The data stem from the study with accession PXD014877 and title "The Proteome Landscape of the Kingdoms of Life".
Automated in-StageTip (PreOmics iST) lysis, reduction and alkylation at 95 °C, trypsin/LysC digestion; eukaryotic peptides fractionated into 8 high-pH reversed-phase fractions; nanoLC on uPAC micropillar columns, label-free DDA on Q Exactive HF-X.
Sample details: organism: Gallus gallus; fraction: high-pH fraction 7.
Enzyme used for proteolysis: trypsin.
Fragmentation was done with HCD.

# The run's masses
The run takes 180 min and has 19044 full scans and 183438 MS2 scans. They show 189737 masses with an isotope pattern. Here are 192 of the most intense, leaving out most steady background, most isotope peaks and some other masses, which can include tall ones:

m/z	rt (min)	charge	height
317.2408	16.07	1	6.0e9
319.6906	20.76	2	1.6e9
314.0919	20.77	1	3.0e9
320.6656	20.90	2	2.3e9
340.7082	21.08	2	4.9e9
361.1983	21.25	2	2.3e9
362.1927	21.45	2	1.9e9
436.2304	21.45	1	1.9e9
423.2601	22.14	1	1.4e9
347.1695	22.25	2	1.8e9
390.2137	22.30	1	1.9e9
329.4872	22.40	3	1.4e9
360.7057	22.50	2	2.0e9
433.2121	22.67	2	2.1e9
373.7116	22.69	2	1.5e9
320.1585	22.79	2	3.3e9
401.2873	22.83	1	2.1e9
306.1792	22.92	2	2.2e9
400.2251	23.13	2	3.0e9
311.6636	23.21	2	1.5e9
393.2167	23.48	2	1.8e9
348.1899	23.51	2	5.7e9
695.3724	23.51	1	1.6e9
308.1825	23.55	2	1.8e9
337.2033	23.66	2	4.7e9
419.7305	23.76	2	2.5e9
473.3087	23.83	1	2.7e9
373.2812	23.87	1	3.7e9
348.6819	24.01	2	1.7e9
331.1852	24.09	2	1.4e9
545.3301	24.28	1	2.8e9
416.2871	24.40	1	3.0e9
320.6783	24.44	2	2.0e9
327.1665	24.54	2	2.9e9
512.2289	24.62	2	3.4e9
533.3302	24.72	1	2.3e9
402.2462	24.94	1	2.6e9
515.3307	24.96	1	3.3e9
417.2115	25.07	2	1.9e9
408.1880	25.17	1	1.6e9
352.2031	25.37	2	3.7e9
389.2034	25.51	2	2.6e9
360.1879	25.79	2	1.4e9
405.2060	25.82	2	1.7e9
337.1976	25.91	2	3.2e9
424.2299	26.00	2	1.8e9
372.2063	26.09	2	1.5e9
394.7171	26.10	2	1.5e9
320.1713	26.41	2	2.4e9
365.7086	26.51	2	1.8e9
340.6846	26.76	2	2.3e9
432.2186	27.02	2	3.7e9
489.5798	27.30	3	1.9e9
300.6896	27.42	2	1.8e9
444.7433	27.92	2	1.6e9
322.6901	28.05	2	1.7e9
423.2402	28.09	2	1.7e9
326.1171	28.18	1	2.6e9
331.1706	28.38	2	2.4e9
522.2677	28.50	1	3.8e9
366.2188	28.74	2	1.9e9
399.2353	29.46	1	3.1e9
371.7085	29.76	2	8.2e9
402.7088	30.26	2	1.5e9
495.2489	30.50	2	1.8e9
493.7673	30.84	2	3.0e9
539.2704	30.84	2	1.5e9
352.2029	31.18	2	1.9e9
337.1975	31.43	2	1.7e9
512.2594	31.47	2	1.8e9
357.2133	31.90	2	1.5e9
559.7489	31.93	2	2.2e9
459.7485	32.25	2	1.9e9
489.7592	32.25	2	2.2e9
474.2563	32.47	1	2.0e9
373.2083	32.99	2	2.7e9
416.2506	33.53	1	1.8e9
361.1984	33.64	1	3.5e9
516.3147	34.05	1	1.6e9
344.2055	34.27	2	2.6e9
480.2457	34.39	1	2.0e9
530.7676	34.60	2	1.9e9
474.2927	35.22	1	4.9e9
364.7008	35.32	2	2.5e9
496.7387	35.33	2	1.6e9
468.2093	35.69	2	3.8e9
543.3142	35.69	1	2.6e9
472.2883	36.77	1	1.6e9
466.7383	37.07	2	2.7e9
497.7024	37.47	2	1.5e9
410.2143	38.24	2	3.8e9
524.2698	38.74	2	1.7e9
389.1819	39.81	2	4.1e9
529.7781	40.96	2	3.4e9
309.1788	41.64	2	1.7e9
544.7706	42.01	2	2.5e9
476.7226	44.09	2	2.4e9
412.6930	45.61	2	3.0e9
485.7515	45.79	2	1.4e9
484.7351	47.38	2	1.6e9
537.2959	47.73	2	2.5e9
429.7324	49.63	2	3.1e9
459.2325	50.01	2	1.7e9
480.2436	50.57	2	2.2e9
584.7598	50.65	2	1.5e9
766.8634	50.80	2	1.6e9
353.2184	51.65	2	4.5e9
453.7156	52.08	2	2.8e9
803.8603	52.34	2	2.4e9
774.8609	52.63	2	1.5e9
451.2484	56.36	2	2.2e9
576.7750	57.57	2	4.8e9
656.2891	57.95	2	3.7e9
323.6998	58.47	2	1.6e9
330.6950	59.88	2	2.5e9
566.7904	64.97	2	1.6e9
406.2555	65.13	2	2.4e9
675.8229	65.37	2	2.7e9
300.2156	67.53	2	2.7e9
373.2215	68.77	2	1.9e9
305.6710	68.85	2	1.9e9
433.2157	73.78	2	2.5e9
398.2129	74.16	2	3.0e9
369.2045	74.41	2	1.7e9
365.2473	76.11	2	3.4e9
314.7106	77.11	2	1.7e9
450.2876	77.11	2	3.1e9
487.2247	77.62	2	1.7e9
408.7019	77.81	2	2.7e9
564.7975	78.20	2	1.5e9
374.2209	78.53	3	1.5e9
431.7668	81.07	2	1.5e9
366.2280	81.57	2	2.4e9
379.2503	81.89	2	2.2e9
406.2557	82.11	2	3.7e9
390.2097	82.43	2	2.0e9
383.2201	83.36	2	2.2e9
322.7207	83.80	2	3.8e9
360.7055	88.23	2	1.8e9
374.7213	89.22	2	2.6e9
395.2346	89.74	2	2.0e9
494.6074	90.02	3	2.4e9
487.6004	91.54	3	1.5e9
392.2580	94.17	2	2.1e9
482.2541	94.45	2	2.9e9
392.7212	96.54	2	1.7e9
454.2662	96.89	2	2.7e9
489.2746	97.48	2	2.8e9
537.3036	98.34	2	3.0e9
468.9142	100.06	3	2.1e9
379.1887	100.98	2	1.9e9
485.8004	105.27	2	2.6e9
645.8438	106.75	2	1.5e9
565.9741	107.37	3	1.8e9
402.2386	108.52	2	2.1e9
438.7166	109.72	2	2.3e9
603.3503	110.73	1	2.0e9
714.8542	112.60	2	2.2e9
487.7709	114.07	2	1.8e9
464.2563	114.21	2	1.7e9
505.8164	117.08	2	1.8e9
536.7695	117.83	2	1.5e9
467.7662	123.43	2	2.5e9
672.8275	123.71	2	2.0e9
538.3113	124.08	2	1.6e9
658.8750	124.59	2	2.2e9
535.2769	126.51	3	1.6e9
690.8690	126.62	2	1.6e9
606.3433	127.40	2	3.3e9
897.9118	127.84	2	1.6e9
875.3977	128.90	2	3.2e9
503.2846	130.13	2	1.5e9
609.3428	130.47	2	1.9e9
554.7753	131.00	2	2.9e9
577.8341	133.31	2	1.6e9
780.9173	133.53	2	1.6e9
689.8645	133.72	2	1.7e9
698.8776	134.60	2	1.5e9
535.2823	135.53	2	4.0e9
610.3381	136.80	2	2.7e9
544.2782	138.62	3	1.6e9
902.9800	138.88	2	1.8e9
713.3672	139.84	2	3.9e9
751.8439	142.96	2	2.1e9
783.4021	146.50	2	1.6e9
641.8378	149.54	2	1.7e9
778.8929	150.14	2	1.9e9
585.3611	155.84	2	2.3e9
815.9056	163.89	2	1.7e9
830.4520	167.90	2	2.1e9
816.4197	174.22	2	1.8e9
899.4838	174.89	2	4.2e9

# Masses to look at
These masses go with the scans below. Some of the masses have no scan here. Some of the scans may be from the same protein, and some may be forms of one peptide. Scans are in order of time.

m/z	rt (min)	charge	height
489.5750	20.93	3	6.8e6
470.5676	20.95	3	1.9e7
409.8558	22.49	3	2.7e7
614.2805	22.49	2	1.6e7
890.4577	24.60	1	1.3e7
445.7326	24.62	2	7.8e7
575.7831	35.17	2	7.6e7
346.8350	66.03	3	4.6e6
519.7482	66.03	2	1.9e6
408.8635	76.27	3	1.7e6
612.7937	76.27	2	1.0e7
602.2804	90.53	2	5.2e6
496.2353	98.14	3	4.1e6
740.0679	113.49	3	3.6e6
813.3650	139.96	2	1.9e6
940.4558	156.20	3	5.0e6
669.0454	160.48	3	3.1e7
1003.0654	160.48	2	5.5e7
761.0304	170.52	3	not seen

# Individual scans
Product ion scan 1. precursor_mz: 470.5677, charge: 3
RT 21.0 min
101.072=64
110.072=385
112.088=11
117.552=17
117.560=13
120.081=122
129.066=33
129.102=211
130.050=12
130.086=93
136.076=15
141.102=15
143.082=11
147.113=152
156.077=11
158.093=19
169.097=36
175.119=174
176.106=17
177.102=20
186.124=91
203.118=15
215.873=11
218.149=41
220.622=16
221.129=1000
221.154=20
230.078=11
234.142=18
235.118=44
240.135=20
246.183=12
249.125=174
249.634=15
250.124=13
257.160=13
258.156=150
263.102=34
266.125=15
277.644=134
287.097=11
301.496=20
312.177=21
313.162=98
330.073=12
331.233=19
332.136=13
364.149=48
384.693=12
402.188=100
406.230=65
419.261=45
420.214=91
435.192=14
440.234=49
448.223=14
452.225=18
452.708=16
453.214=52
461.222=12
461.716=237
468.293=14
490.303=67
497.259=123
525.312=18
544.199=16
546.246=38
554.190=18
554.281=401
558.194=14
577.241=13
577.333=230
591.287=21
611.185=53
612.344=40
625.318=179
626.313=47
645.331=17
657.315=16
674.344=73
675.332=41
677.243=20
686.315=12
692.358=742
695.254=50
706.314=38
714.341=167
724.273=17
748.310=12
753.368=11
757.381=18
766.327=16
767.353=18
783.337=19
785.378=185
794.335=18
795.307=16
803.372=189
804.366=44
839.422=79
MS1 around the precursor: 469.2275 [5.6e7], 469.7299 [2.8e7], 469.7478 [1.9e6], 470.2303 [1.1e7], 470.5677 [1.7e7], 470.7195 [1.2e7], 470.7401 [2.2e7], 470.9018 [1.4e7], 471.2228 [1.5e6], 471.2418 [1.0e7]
Peptide matches: {"KLEGGGDGAAGGGAHR": 0.99}
Protein: H1.10 linker histone (H1-10, A0A1D5PKI0)
Labelled peaks:
175.119 → y1
312.177 → y2
440.234 → y4
220.622 → y4²⁺
497.259 → y5
554.281 → y6
277.644 → y6²⁺
625.318 → y7
313.162 → y7²⁺
753.368 → y9
657.315 → b7
714.341 → b8
785.378 → b9
158.093 → y1-NH3
448.223 → b11-H2O²⁺
757.381 → a9
230.078 → int. GGD
266.125 → int. GAH
287.097 → int. GGGD
110.072 → H immonium
112.088 → R-NH3 immonium

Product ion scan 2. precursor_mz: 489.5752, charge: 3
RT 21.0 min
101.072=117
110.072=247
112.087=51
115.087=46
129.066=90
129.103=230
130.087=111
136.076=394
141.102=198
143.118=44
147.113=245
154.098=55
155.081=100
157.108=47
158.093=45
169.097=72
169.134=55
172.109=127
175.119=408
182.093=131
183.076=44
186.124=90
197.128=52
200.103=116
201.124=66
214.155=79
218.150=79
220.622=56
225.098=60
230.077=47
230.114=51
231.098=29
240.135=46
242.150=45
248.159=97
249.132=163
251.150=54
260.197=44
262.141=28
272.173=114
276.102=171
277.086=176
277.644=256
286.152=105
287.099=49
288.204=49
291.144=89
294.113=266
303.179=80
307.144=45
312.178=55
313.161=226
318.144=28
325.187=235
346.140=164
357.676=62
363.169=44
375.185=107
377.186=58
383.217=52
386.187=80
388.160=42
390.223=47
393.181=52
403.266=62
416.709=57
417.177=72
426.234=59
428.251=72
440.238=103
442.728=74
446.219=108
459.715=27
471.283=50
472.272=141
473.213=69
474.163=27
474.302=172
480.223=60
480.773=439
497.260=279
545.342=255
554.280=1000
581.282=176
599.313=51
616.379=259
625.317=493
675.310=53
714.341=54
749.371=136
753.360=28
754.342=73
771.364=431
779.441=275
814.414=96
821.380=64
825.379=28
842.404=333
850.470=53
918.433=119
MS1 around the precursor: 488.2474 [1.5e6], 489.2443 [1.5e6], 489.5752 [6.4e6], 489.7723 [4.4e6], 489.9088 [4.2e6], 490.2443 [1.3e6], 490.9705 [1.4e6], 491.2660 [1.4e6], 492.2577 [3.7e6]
Relative to scan 1, the neutral mass is about 57.02 Da heavier. Recurring here: scan 1's y2, y4, y4²⁺, y5, y6, y6²⁺, y7 and y7²⁺. Moved by the same mass: that scan's b7 to 714.341, b8 to 771.364, b9 to 842.404.
Peptide matches: {"K[+57.0215]LEGGGDGAAGGGAHR": 0.80, "[+57.0215]-KLEGGGDGAAGGGAHR": 0.05, "something unlisted": 0.15}
Same sequence; the site is what is uncertain.
Protein: H1.10 linker histone (H1-10, A0A1D5PKI0)
Labelled peaks (best match):
175.119 → y1
312.178 → y2
383.217 → y3
440.238 → y4
220.622 → y4²⁺
497.260 → y5
249.132 → y5²⁺
554.280 → y6
277.644 → y6²⁺
625.317 → y7
313.161 → y7²⁺
377.186 → y9²⁺
428.251 → b3
599.313 → b6
714.341 → b7
357.676 → b7²⁺
771.364 → b8
386.187 → b8²⁺
842.404 → b9
157.108 → y1-H2O
158.093 → y1-NH3
141.102 → b2-H2O²⁺
754.342 → b8-NH3
825.379 → b9-NH3
200.103 → int. GAA
230.077 → int. GGD
287.099 → int. GGGD
110.072 → H immonium
112.087 → R-NH3 immonium

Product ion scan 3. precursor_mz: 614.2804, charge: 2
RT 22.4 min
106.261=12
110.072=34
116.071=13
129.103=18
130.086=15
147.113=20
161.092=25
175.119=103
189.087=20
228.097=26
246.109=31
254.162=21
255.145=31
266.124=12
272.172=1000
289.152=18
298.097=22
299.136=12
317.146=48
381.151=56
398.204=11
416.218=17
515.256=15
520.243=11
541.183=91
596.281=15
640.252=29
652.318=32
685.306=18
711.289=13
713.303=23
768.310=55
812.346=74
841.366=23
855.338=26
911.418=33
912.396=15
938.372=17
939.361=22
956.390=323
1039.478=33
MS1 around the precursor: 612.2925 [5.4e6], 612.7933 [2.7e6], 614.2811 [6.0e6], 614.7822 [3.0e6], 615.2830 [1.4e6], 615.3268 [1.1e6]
Peptide matches: {"TSGAVC[+57.0215]HQDPR": 0.99}
Protein: Inactive rhomboid protein (RHBDF2, A0A8V1AK23)
Labelled peaks:
175.119 → y1
272.172 → y2
515.256 → y4
652.318 → y5
812.346 → y6
911.418 → y7
1039.478 → y9
520.243 → y9²⁺
189.087 → b2
246.109 → b3
317.146 → b4
416.218 → b5
713.303 → b7
841.366 → b8
956.390 → b9
254.162 → y2-H2O
255.145 → y2-NH3
228.097 → b3-H2O
299.136 → b4-H2O
398.204 → b5-H2O
938.372 → b9-H2O
939.361 → b9-NH3
161.092 → a2
289.152 → a4
685.306 → a7
266.124 → int. HQ
298.097 → int. C[+57.0215]H
381.151 → int. HQD
541.183 → int. C[+57.0215]HQD
110.072 → H immonium

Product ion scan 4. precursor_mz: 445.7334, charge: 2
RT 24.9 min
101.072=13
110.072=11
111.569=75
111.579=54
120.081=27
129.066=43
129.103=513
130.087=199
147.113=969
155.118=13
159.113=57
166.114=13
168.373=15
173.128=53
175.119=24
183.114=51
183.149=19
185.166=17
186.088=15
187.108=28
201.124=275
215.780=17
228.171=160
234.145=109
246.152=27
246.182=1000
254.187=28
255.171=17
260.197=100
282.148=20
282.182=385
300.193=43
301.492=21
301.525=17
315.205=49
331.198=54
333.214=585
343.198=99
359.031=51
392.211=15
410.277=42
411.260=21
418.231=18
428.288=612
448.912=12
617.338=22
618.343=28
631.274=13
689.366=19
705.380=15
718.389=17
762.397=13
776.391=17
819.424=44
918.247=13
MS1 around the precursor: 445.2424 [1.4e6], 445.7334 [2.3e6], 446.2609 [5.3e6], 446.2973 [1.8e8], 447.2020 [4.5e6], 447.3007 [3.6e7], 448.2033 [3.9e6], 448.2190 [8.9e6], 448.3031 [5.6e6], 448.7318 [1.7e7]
Peptide matches: {"AGGSSLSPSK": 0.99}
Protein: H1.10 linker histone (H1-10, A0A1D5PKI0)
Labelled peaks:
147.113 → y1
234.145 → y2
331.198 → y3
418.231 → y4
618.343 → y6
705.380 → y7
762.397 → y8
819.424 → y9
129.066 → b2
186.088 → b3
129.103 → y1-H2O
130.087 → y1-NH3
101.072 → a2

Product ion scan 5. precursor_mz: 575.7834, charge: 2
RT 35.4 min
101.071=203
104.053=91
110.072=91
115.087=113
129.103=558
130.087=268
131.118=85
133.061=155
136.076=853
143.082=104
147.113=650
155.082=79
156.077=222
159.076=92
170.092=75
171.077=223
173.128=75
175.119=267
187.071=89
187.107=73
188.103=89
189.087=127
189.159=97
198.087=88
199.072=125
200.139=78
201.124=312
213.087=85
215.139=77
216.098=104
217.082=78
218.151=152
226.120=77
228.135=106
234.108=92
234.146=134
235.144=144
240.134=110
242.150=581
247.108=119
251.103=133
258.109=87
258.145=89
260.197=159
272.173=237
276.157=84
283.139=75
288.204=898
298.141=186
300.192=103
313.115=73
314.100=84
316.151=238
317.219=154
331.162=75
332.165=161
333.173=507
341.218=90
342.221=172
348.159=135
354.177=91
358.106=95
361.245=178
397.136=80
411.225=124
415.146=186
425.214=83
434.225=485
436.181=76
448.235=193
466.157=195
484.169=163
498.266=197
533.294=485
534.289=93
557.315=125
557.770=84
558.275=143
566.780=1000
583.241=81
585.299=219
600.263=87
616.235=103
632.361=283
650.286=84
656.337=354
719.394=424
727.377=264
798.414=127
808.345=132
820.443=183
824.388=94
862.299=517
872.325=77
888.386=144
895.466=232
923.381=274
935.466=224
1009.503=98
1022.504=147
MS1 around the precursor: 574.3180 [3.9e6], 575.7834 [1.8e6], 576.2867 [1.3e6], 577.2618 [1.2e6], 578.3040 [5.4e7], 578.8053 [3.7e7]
Peptide matches: {"QSDTSVVTGEK": 0.99}
Protein: Condensin complex subunit 2 (NCAPH, A0A8V0ZAJ5)
Labelled peaks:
147.113 → y1
276.157 → y2
333.173 → y3
434.225 → y4
533.294 → y5
632.361 → y6
719.394 → y7
820.443 → y8
935.466 → y9
1022.504 → y10
216.098 → b2
129.103 → y1-H2O
130.087 → y1-NH3
258.145 → y2-H2O
316.151 → y3-NH3
198.087 → b2-H2O
199.072 → b2-NH3
313.115 → b3-H2O
314.100 → b3-NH3
415.146 → b4-NH3
600.263 → b6-H2O
101.071 → a1
188.103 → a2
566.780 → precursor-H2O²⁺
300.192 → int. VVT

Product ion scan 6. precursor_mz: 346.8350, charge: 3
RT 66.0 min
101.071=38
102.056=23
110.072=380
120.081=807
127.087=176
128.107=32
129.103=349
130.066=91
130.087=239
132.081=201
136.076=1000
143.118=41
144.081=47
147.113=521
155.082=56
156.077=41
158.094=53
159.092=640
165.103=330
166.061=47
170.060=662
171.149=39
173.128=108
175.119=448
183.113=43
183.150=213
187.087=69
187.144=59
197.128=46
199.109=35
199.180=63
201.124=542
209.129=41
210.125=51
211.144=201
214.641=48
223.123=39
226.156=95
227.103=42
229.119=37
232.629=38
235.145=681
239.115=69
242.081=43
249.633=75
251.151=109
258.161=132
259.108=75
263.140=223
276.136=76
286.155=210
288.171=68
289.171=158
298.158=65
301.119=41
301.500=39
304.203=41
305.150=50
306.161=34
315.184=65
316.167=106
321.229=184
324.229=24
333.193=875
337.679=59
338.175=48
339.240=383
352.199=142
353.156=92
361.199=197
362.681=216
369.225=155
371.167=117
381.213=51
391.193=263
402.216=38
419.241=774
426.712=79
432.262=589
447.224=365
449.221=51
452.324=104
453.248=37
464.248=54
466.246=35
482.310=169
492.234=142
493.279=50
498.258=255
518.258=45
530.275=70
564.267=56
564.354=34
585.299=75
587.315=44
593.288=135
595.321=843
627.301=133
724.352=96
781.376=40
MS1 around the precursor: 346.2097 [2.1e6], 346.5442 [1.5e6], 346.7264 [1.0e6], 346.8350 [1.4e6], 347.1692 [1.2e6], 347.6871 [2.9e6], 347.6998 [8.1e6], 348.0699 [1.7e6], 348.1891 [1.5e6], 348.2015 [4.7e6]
Peptide matches: {"WAGPEHWR": 0.99}
Protein: Condensin complex subunit 2 (NCAPH, A0A8V0ZAJ5)
Labelled peaks:
175.119 → y1
361.199 → y2
498.258 → y3
249.633 → y3²⁺
627.301 → y4
724.352 → y5
362.681 → y5²⁺
781.376 → y6
391.193 → y6²⁺
426.712 → y7²⁺
158.094 → y1-NH3
305.150 → y4-H2O²⁺
102.056 → E immonium
110.072 → H immonium
159.092 → W immonium

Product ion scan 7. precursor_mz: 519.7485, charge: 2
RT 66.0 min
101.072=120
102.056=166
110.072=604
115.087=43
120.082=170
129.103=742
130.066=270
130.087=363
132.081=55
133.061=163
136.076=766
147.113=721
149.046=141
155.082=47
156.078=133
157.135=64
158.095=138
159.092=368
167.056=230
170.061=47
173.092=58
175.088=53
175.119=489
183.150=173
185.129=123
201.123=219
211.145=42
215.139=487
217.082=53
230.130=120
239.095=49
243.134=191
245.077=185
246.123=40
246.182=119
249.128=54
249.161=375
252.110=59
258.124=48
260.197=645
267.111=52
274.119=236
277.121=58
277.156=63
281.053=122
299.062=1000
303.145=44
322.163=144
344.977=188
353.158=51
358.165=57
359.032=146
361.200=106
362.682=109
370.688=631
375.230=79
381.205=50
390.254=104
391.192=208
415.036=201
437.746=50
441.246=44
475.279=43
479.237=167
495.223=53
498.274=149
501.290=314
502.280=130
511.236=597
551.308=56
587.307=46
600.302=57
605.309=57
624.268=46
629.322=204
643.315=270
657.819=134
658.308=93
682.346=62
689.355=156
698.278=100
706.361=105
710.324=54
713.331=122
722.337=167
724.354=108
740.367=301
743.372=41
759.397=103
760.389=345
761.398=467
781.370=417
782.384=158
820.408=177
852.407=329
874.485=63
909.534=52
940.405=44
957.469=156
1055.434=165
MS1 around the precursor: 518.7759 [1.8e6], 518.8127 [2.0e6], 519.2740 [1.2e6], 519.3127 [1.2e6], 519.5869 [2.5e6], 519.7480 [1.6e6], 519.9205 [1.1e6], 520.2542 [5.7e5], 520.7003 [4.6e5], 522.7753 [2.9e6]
Same neutral mass as scan 6, in a different charge state and at about the same time. Recurring here: scan 6's y1, y2, y5, y5²⁺, y6 and y6²⁺.
Peptide matches: {"WAGPEHWR": 0.60, "something unlisted": 0.40}
Protein: Condensin complex subunit 2 (NCAPH, A0A8V0ZAJ5), if the peptide is right
Labelled peaks:
175.119 → y1
361.200 → y2
724.354 → y5
362.682 → y5²⁺
781.370 → y6
391.192 → y6²⁺
852.407 → y7
258.124 → b2
158.095 → y1-NH3
230.130 → a2
511.236 → precursor-NH3²⁺
102.056 → E immonium
110.072 → H immonium
159.092 → W immonium

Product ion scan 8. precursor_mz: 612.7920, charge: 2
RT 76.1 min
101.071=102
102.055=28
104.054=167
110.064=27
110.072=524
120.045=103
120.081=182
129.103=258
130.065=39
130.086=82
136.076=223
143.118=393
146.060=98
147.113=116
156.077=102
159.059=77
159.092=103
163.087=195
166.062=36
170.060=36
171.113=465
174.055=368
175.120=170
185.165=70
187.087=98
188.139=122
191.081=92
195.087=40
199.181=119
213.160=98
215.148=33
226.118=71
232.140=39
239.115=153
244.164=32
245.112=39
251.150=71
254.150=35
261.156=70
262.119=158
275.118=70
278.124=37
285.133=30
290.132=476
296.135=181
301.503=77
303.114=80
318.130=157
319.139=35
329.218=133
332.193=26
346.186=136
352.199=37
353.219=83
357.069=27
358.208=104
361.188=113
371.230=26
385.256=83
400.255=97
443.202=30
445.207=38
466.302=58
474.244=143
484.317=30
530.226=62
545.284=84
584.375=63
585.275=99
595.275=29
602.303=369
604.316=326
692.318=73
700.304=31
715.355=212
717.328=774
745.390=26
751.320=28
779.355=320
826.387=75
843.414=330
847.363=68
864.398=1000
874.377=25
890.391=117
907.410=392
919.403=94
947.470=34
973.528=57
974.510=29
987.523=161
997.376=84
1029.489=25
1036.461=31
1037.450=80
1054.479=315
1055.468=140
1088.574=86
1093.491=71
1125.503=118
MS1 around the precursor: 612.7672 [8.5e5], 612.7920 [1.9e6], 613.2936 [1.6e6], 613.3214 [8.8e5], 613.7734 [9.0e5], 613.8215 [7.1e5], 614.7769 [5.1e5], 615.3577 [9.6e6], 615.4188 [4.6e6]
Peptide matches: {"VAW[+3.9949]FDQQNGR": 0.90}
Protein: H1.10 linker histone (H1-10, A0A1D5PKI0)
Labelled peaks:
175.120 → y1
232.140 → y2
346.186 → y3
474.244 → y4
602.303 → y5
717.328 → y6
864.398 → y7
1054.479 → y8
1125.503 → y9
171.113 → b2
361.188 → b3
585.275 → y5-NH3
700.304 → y6-NH3
847.363 → y7-NH3
1036.461 → y8-H2O
1037.450 → y8-NH3
143.118 → a2
101.071 → Q immonium
120.081 → F immonium
159.092 → W immonium

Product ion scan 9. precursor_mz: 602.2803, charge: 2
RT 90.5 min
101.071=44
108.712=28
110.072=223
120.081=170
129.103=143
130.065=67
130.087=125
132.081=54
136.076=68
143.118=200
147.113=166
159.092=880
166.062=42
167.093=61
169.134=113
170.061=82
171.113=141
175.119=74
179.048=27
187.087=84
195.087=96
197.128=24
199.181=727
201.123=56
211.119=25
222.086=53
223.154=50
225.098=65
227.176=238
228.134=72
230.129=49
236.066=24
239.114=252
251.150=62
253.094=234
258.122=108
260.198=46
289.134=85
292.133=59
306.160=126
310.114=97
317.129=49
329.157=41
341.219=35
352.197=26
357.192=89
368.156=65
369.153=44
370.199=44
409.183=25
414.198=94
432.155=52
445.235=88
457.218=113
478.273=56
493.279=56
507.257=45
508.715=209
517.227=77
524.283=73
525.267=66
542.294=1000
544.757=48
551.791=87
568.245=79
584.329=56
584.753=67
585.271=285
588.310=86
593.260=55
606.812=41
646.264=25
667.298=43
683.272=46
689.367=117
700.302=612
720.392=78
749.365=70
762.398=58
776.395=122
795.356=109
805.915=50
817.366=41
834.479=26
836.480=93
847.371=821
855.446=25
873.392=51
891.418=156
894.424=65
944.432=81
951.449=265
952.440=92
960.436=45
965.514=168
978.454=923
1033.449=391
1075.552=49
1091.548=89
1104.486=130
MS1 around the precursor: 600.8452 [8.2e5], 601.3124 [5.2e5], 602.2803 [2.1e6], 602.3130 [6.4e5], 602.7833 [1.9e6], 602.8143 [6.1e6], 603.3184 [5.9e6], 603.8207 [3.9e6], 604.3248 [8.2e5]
Against scan 8, this peptide measures about 21.02 Da lighter. Recurring here: scan 8's b2 and y1. Moved by the same mass: that scan's y8 to 1033.449, y9 to 1104.486.
Peptide matches: {"VAWFDQQN[-17.0265]GR": 0.50, "VAWFDQQ[-17.0265]NGR": 0.15, "VAWFDQ[-17.0265]QNGR": 0.05, "something unlisted": 0.30}
Same sequence; the site is what is uncertain.
Protein: H1.10 linker histone (H1-10, A0A1D5PKI0), if the peptide is right
Labelled peaks (best match):
175.119 → y1
329.157 → y3
457.218 → y4
585.271 → y5
700.302 → y6
847.371 → y7
1033.449 → y8
517.227 → y8²⁺
1104.486 → y9
171.113 → b2
357.192 → b3
568.245 → y5-NH3
683.272 → y6-NH3
508.715 → y8-NH3²⁺
143.118 → a2
101.071 → Q immonium
120.081 → F immonium
159.092 → W immonium

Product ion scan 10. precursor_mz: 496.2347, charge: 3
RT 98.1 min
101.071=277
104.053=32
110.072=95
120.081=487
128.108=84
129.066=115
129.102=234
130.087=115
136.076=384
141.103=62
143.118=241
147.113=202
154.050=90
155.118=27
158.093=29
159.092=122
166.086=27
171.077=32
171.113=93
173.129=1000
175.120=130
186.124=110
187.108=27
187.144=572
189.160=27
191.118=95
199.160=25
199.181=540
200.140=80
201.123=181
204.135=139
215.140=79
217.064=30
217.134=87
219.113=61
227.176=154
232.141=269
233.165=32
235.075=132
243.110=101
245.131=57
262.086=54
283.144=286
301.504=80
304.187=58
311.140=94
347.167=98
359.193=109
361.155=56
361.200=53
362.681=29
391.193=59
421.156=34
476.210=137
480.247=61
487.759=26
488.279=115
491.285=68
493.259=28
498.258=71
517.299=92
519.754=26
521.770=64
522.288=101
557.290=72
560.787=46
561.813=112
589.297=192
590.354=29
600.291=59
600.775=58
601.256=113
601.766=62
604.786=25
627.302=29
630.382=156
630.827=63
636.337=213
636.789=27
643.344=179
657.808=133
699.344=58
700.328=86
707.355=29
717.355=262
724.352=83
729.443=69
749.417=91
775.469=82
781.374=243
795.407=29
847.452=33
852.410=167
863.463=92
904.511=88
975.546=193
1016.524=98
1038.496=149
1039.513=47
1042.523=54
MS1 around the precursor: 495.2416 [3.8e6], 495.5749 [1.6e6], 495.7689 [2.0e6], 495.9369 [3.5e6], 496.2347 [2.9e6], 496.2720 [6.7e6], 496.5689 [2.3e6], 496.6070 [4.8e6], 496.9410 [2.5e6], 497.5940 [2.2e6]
Compared with scan 6, this peptide measures about 448.20 Da heavier. Shared peaks include scan 6's y1, y2, y3, y4, y5, y5²⁺, y6 and y6²⁺.
Peptide matches: {"TLSM[+15.9949]WAGPEHWR": 0.99}
Protein: Condensin complex subunit 2 (NCAPH, A0A8V0ZAJ5)
Labelled peaks:
175.120 → y1
361.200 → y2
498.258 → y3
627.302 → y4
724.352 → y5
362.681 → y5²⁺
781.374 → y6
391.193 → y6²⁺
852.410 → y7
1038.496 → y8
519.754 → y8²⁺
636.789 → y10²⁺
215.140 → b2
158.093 → y1-NH3
480.247 → y3-H2O
604.786 → y10-CH4SO²⁺
699.344 → b7-CH4SO
187.144 → a2
104.053 → M immonium
110.072 → H immonium
159.092 → W immonium

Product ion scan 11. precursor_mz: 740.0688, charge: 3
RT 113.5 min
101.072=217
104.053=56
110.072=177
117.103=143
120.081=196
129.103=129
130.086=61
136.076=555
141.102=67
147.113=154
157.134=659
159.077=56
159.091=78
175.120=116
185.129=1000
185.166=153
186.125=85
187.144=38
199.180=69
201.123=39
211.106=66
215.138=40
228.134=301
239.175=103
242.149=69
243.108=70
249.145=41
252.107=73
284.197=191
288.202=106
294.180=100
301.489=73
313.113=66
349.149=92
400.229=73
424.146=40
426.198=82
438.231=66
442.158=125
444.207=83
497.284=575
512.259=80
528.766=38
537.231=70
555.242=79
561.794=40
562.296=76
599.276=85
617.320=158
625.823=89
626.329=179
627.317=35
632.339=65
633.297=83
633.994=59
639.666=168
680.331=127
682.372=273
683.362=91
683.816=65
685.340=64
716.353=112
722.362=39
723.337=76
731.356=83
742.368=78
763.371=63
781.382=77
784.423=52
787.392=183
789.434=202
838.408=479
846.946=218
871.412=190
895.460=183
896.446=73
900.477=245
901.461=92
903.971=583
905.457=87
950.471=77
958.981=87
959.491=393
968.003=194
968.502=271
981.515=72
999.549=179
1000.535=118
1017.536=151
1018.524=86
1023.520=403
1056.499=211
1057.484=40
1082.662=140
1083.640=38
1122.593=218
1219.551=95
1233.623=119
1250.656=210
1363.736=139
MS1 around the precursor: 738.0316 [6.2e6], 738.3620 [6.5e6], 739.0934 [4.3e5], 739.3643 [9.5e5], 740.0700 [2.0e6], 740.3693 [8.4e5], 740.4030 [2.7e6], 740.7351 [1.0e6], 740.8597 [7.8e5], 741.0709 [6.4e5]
Peptide matches: {"ALVQNDTLLQVK[+57.0215]GTGANGSFK": 0.90}
Protein: H1.10 linker histone (H1-10, A0A1D5PKI0)
Labelled peaks:
147.113 → y1
294.180 → y2
438.231 → y4
680.331 → y7
781.382 → y8
838.408 → y9
1023.520 → y10
512.259 → y10²⁺
1122.593 → y11
561.794 → y11²⁺
1250.656 → y12
625.823 → y12²⁺
1363.736 → y13
682.372 → y13²⁺
789.434 → y15²⁺
846.946 → y16²⁺
903.971 → y17²⁺
968.003 → y18²⁺
1017.536 → y19²⁺
185.129 → b2
284.197 → b3
742.368 → b7
129.103 → y1-H2O
130.086 → y1-NH3
211.106 → y4-NH3²⁺
763.371 → y8-H2O
1233.623 → y12-NH3
617.320 → y12-NH3²⁺
895.460 → y17-NH3²⁺
958.981 → y18-H2O²⁺
959.491 → y18-NH3²⁺
157.134 → a2
159.077 → int. GT
187.144 → int. TL-CO
215.138 → int. TL
228.134 → int. VQ
242.149 → int. LQ
243.108 → int. QN
444.207 → int. NDTL
101.072 → Q immonium
120.081 → F immonium
968.502 → y18²⁺ M+1

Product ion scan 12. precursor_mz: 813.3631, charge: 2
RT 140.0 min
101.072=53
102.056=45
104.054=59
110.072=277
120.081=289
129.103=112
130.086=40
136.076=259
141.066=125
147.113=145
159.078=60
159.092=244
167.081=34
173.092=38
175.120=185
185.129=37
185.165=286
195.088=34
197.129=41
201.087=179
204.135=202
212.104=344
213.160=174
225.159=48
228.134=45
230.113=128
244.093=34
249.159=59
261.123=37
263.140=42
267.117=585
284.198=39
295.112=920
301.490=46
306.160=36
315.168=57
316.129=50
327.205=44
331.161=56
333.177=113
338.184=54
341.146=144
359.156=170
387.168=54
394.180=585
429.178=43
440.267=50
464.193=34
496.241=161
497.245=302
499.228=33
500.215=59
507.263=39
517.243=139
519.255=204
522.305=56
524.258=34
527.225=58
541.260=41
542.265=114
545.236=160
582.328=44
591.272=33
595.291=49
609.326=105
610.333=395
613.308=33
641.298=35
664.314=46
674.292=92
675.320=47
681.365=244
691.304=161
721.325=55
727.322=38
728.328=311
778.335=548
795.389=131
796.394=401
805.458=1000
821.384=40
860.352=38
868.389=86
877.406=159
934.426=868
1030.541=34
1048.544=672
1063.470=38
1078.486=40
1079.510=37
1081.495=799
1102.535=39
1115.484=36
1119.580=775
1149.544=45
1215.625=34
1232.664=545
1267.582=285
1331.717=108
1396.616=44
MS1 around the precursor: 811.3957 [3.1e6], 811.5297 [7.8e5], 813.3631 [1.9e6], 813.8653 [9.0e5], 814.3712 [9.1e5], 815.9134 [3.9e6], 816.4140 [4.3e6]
Peptide matches: {"GTAEWFGVSGDWEGK": 0.99}
Protein: Inactive rhomboid protein (RHBDF2, A0A8V1AK23)
Labelled peaks:
147.113 → y1
204.135 → y2
333.177 → y3
519.255 → y4
691.304 → y6
778.335 → y7
877.406 → y8
934.426 → y9
1081.495 → y10
1267.582 → y11
1396.616 → y12
159.078 → b2
230.113 → b3
359.156 → b4
545.236 → b5
129.103 → y1-H2O
130.086 → y1-NH3
315.168 → y3-H2O
141.066 → b2-H2O
212.104 → b3-H2O
341.146 → b4-H2O
527.225 → b5-H2O
674.292 → b6-H2O
331.161 → a4
517.243 → a5
387.168 → int. AEW
102.056 → E immonium
120.081 → F immonium
159.092 → W immonium

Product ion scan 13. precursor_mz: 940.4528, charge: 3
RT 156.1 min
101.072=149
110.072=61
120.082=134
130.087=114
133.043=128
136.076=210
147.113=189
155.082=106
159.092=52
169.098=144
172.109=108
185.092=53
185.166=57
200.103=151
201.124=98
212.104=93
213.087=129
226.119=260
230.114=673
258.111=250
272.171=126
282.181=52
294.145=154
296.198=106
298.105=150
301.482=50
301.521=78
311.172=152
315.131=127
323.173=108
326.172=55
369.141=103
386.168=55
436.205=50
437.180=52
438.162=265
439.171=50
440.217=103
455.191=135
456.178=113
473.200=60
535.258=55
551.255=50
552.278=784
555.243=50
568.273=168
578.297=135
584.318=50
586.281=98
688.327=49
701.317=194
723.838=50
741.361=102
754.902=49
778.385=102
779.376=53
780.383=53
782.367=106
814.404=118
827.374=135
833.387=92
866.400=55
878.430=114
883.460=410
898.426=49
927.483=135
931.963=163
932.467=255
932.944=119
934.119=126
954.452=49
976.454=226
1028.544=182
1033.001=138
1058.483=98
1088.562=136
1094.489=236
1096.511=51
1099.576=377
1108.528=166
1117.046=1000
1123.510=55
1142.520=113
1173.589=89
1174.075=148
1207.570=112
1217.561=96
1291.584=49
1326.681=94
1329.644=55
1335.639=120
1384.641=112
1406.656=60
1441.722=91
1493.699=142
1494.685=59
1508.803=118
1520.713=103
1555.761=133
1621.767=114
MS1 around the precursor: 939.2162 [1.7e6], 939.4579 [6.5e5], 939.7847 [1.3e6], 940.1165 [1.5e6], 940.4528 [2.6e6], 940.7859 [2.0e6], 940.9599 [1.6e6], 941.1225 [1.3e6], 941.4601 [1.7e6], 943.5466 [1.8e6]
Peptide matches: {"QADASLPALSGWTNAQISEHYSAC[+57.0215]IK isolated at M+1": 0.99}
Protein: Condensin complex subunit 2 (NCAPH, A0A8V0ZAJ5)
Labelled peaks:
147.113 → y1
578.297 → y5
741.361 → y6
878.430 → y7
1094.489 → y9
1207.570 → y10
1335.639 → y11
1406.656 → y12
1520.713 → y13
1621.767 → y14
932.944 → y16²⁺
976.454 → y17²⁺
1033.001 → y18²⁺
1117.046 → y20²⁺
1173.589 → y21²⁺
200.103 → b2
315.131 → b3
386.168 → b4
473.200 → b5
586.281 → b6
130.087 → y1-NH3
1108.528 → y20-NH3²⁺
298.105 → b3-NH3
369.141 → b4-NH3
455.191 → b5-H2O
456.178 → b5-NH3
568.273 → b6-H2O
101.072 → a1
172.109 → a2
934.119 → precursor-H2O³⁺
258.111 → int. ADA
282.181 → int. LPA
110.072 → H immonium
133.043 → C(cam) immonium
136.076 → Y immonium
159.092 → W immonium

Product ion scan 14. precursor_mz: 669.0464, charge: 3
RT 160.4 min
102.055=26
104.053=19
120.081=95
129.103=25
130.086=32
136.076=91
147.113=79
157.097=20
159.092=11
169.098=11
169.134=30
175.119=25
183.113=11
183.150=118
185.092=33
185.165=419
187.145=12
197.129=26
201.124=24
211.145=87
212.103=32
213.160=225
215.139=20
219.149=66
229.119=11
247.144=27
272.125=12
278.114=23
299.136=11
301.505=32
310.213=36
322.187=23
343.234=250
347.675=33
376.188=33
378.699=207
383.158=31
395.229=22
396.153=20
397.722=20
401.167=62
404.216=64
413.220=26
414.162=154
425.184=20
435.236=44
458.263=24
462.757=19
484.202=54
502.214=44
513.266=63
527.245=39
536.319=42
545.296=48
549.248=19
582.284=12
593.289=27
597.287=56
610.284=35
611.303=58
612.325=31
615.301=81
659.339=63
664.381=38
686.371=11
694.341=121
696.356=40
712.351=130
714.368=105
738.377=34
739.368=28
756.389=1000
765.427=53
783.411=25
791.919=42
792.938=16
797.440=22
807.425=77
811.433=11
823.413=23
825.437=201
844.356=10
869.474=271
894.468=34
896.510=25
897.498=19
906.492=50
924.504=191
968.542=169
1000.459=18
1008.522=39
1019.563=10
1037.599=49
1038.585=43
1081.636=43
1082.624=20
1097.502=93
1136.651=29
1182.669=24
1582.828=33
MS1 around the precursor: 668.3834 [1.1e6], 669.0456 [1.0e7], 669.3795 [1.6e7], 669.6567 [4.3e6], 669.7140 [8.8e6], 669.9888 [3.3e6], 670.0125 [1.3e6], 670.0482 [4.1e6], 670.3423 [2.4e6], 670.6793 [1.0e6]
Peptide matches: {"IVPLPSSETLVLPNSDPVK": 0.99}
Protein: Condensin complex subunit 2 (NCAPH, A0A8V0ZAJ5)
Labelled peaks:
147.113 → y1
343.234 → y3
458.263 → y4
545.296 → y5
659.339 → y6
756.389 → y7
378.699 → y7²⁺
869.474 → y8
435.236 → y8²⁺
968.542 → y9
1081.636 → y10
1182.669 → y11
1582.828 → y15
791.919 → y15²⁺
213.160 → b2
310.213 → b3
924.504 → b9
1037.599 → b10
1136.651 → b11
129.103 → y1-H2O
130.086 → y1-NH3
738.377 → y7-H2O
739.368 → y7-NH3
783.411 → y15-NH3²⁺
906.492 → b9-H2O
185.165 → a2
896.510 → a9
157.097 → int. PS-CO
169.134 → int. VP-CO
183.150 → int. PL-CO
185.092 → int. PS
187.145 → int. TL-CO
197.129 → int. VP
211.145 → int. PL
212.103 → int. PN
215.139 → int. TL
272.125 → int. PSS
299.136 → int. PNS
395.229 → int. PLPS
401.167 → int. PSSE
414.162 → int. PNSD
502.214 → int. PSSET
610.284 → int. PNSDPV
611.303 → int. PLPSSE
615.301 → int. PSSETL
102.055 → E immonium

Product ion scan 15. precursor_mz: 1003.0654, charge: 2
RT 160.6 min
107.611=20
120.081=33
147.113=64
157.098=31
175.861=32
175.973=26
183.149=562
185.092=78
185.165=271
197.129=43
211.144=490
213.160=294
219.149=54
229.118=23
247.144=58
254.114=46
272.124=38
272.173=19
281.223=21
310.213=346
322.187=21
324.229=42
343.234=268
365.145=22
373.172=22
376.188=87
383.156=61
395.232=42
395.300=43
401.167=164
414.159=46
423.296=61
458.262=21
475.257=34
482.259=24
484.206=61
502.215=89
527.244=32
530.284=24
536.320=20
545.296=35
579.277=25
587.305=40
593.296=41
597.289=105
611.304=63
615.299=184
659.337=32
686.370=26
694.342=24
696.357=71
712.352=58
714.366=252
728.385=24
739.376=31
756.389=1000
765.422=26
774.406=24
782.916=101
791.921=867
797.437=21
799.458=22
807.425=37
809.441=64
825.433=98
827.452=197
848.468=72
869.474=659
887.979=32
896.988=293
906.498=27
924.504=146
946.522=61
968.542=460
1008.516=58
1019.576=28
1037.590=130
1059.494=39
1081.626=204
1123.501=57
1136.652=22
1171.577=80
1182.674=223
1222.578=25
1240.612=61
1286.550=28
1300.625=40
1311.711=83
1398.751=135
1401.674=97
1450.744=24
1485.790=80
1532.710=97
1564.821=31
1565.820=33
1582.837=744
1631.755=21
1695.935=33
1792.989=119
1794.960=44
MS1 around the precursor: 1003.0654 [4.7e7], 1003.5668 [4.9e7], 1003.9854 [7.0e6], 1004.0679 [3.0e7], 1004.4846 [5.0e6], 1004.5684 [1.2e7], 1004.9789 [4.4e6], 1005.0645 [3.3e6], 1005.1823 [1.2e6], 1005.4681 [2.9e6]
Same neutral mass as scan 14, in a different charge state and at about the same time. Recurring here: that scan's y6, y7, y8, y9, y10, y11, y15 and y15²⁺.
Peptide matches: {"IVPLPSSETLVLPNSDPVK": 0.99}
Protein: Condensin complex subunit 2 (NCAPH, A0A8V0ZAJ5)
Labelled peaks:
147.113 → y1
343.234 → y3
458.262 → y4
545.296 → y5
659.337 → y6
756.389 → y7
869.474 → y8
968.542 → y9
1081.626 → y10
1182.674 → y11
1311.711 → y12
1398.751 → y13
1485.790 → y14
1582.837 → y15
791.921 → y15²⁺
848.468 → y16²⁺
896.988 → y17²⁺
946.522 → y18²⁺
213.160 → b2
310.213 → b3
423.296 → b4
924.504 → b9
1037.590 → b10
1136.652 → b11
1564.821 → y15-H2O
1565.820 → y15-NH3
782.916 → y15-H2O²⁺
887.979 → y17-H2O²⁺
906.498 → b9-H2O
1019.576 → b10-H2O
185.165 → a2
395.300 → a4
157.098 → int. PS-CO
183.149 → int. PL-CO
185.092 → int. PS
197.129 → int. VP
211.144 → int. PL
254.114 → int. PSS-H2O
272.124 → int. PSS
395.232 → int. PLPS
401.167 → int. PSSE
482.259 → int. PLPSS
502.215 → int. PSSET
611.304 → int. PLPSSE
615.299 → int. PSSETL
Looks chimeric with: FVEVMTEYNETQTLFR, charge 2, m/z 1003.98; its peaks: b2 247.144, y2 322.187, b3 376.188, b4 475.257, y4 536.320, y6 765.422, y8 1008.516, y9 1171.577, y10 1300.625, y11 1401.674, y12 1532.710

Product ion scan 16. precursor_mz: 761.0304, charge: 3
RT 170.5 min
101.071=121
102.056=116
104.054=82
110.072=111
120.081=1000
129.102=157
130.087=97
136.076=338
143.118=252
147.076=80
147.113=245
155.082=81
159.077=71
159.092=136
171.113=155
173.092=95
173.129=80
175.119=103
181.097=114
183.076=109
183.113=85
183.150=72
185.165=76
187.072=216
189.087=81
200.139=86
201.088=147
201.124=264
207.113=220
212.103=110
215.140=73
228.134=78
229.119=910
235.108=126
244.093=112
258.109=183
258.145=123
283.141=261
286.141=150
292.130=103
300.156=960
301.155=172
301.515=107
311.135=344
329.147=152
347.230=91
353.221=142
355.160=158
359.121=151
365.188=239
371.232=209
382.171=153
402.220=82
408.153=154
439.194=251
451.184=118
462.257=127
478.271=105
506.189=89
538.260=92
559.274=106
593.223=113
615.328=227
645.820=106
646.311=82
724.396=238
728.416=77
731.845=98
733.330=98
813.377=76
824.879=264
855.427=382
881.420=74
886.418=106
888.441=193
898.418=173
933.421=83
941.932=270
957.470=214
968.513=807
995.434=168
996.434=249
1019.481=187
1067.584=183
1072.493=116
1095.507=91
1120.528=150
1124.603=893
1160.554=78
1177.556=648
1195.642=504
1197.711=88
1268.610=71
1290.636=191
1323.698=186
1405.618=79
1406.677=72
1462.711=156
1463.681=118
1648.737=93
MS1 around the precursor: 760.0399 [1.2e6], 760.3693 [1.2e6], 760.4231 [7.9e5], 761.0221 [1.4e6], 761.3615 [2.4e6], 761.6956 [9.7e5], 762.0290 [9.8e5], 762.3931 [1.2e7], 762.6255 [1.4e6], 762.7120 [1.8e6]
Peptide matches: {"IDAVSFGEGDIGTMC[+57.0215]LHLSMK": 0.99}
Protein: Condensin complex subunit 2 (NCAPH, A0A8V0ZAJ5)
Labelled peaks:
147.113 → y1
365.188 → y3
478.271 → y4
615.328 → y5
728.416 → y6
888.441 → y7
1019.481 → y8
1120.528 → y9
1177.556 → y10
1290.636 → y11
645.820 → y11²⁺
1462.711 → y13
731.845 → y13²⁺
1648.737 → y15
824.879 → y15²⁺
898.418 → y16²⁺
941.932 → y17²⁺
229.119 → b2
300.156 → b3
129.102 → y1-H2O
130.087 → y1-NH3
933.421 → y17-NH3²⁺
201.124 → a2
244.093 → int. GEG
258.145 → int. AVS
286.141 → int. DAV
292.130 → int. SFG
359.121 → int. GEGD
102.056 → E immonium
104.054 → M immonium
110.072 → H immonium
120.081 → F immonium

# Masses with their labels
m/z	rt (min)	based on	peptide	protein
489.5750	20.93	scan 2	K[+57.0215]LEGGGDGAAGGGAHR (site uncertain)	H1-10
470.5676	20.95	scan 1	KLEGGGDGAAGGGAHR	H1-10
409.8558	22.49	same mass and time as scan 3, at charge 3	TSGAVC[+57.0215]HQDPR	RHBDF2
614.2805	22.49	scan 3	TSGAVC[+57.0215]HQDPR	RHBDF2
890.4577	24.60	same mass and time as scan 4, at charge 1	AGGSSLSPSK	H1-10
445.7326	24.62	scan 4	AGGSSLSPSK	H1-10
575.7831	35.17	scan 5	QSDTSVVTGEK	NCAPH
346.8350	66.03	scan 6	WAGPEHWR	NCAPH
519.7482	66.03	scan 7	WAGPEHWR (uncertain)	NCAPH, if the peptide is right
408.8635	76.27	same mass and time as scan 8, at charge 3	VAW[+3.9949]FDQQNGR	H1-10
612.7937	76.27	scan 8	VAW[+3.9949]FDQQNGR	H1-10
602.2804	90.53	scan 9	VAWFDQQN[-17.0265]GR (uncertain)	H1-10, if the peptide is right
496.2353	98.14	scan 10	TLSM[+15.9949]WAGPEHWR	NCAPH
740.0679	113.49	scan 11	ALVQNDTLLQVK[+57.0215]GTGANGSFK	H1-10
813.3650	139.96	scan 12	GTAEWFGVSGDWEGK	RHBDF2
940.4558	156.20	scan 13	QADASLPALSGWTNAQISEHYSAC[+57.0215]IK isolated at M+1	NCAPH
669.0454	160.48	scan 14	IVPLPSSETLVLPNSDPVK	NCAPH
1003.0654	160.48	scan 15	IVPLPSSETLVLPNSDPVK	NCAPH
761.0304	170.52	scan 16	IDAVSFGEGDIGTMC[+57.0215]LHLSMK	NCAPH

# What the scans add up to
- Scans 1, 2, 4, 8 and 11: 4 peptides of H1.10 linker histone (H1-10, A0A1D5PKI0). These scans cover residues 33-42, 85-94, 103-123 and 128-143 of its 215 residues. Scan 9 may belong here too.
- Scans 3 and 12: 2 peptides of Inactive rhomboid protein (RHBDF2, A0A8V1AK23). These scans cover residues 118-132 and 549-559 of its 861 residues.
- Scans 5, 6, 10, 13, 14, 15 and 16: 6 peptides of Condensin complex subunit 2 (NCAPH, A0A8V0ZAJ5). These scans cover residues 74-99, 262-280, 385-405, 416-427 and 645-655 of its 729 residues. Scan 7 may belong here too.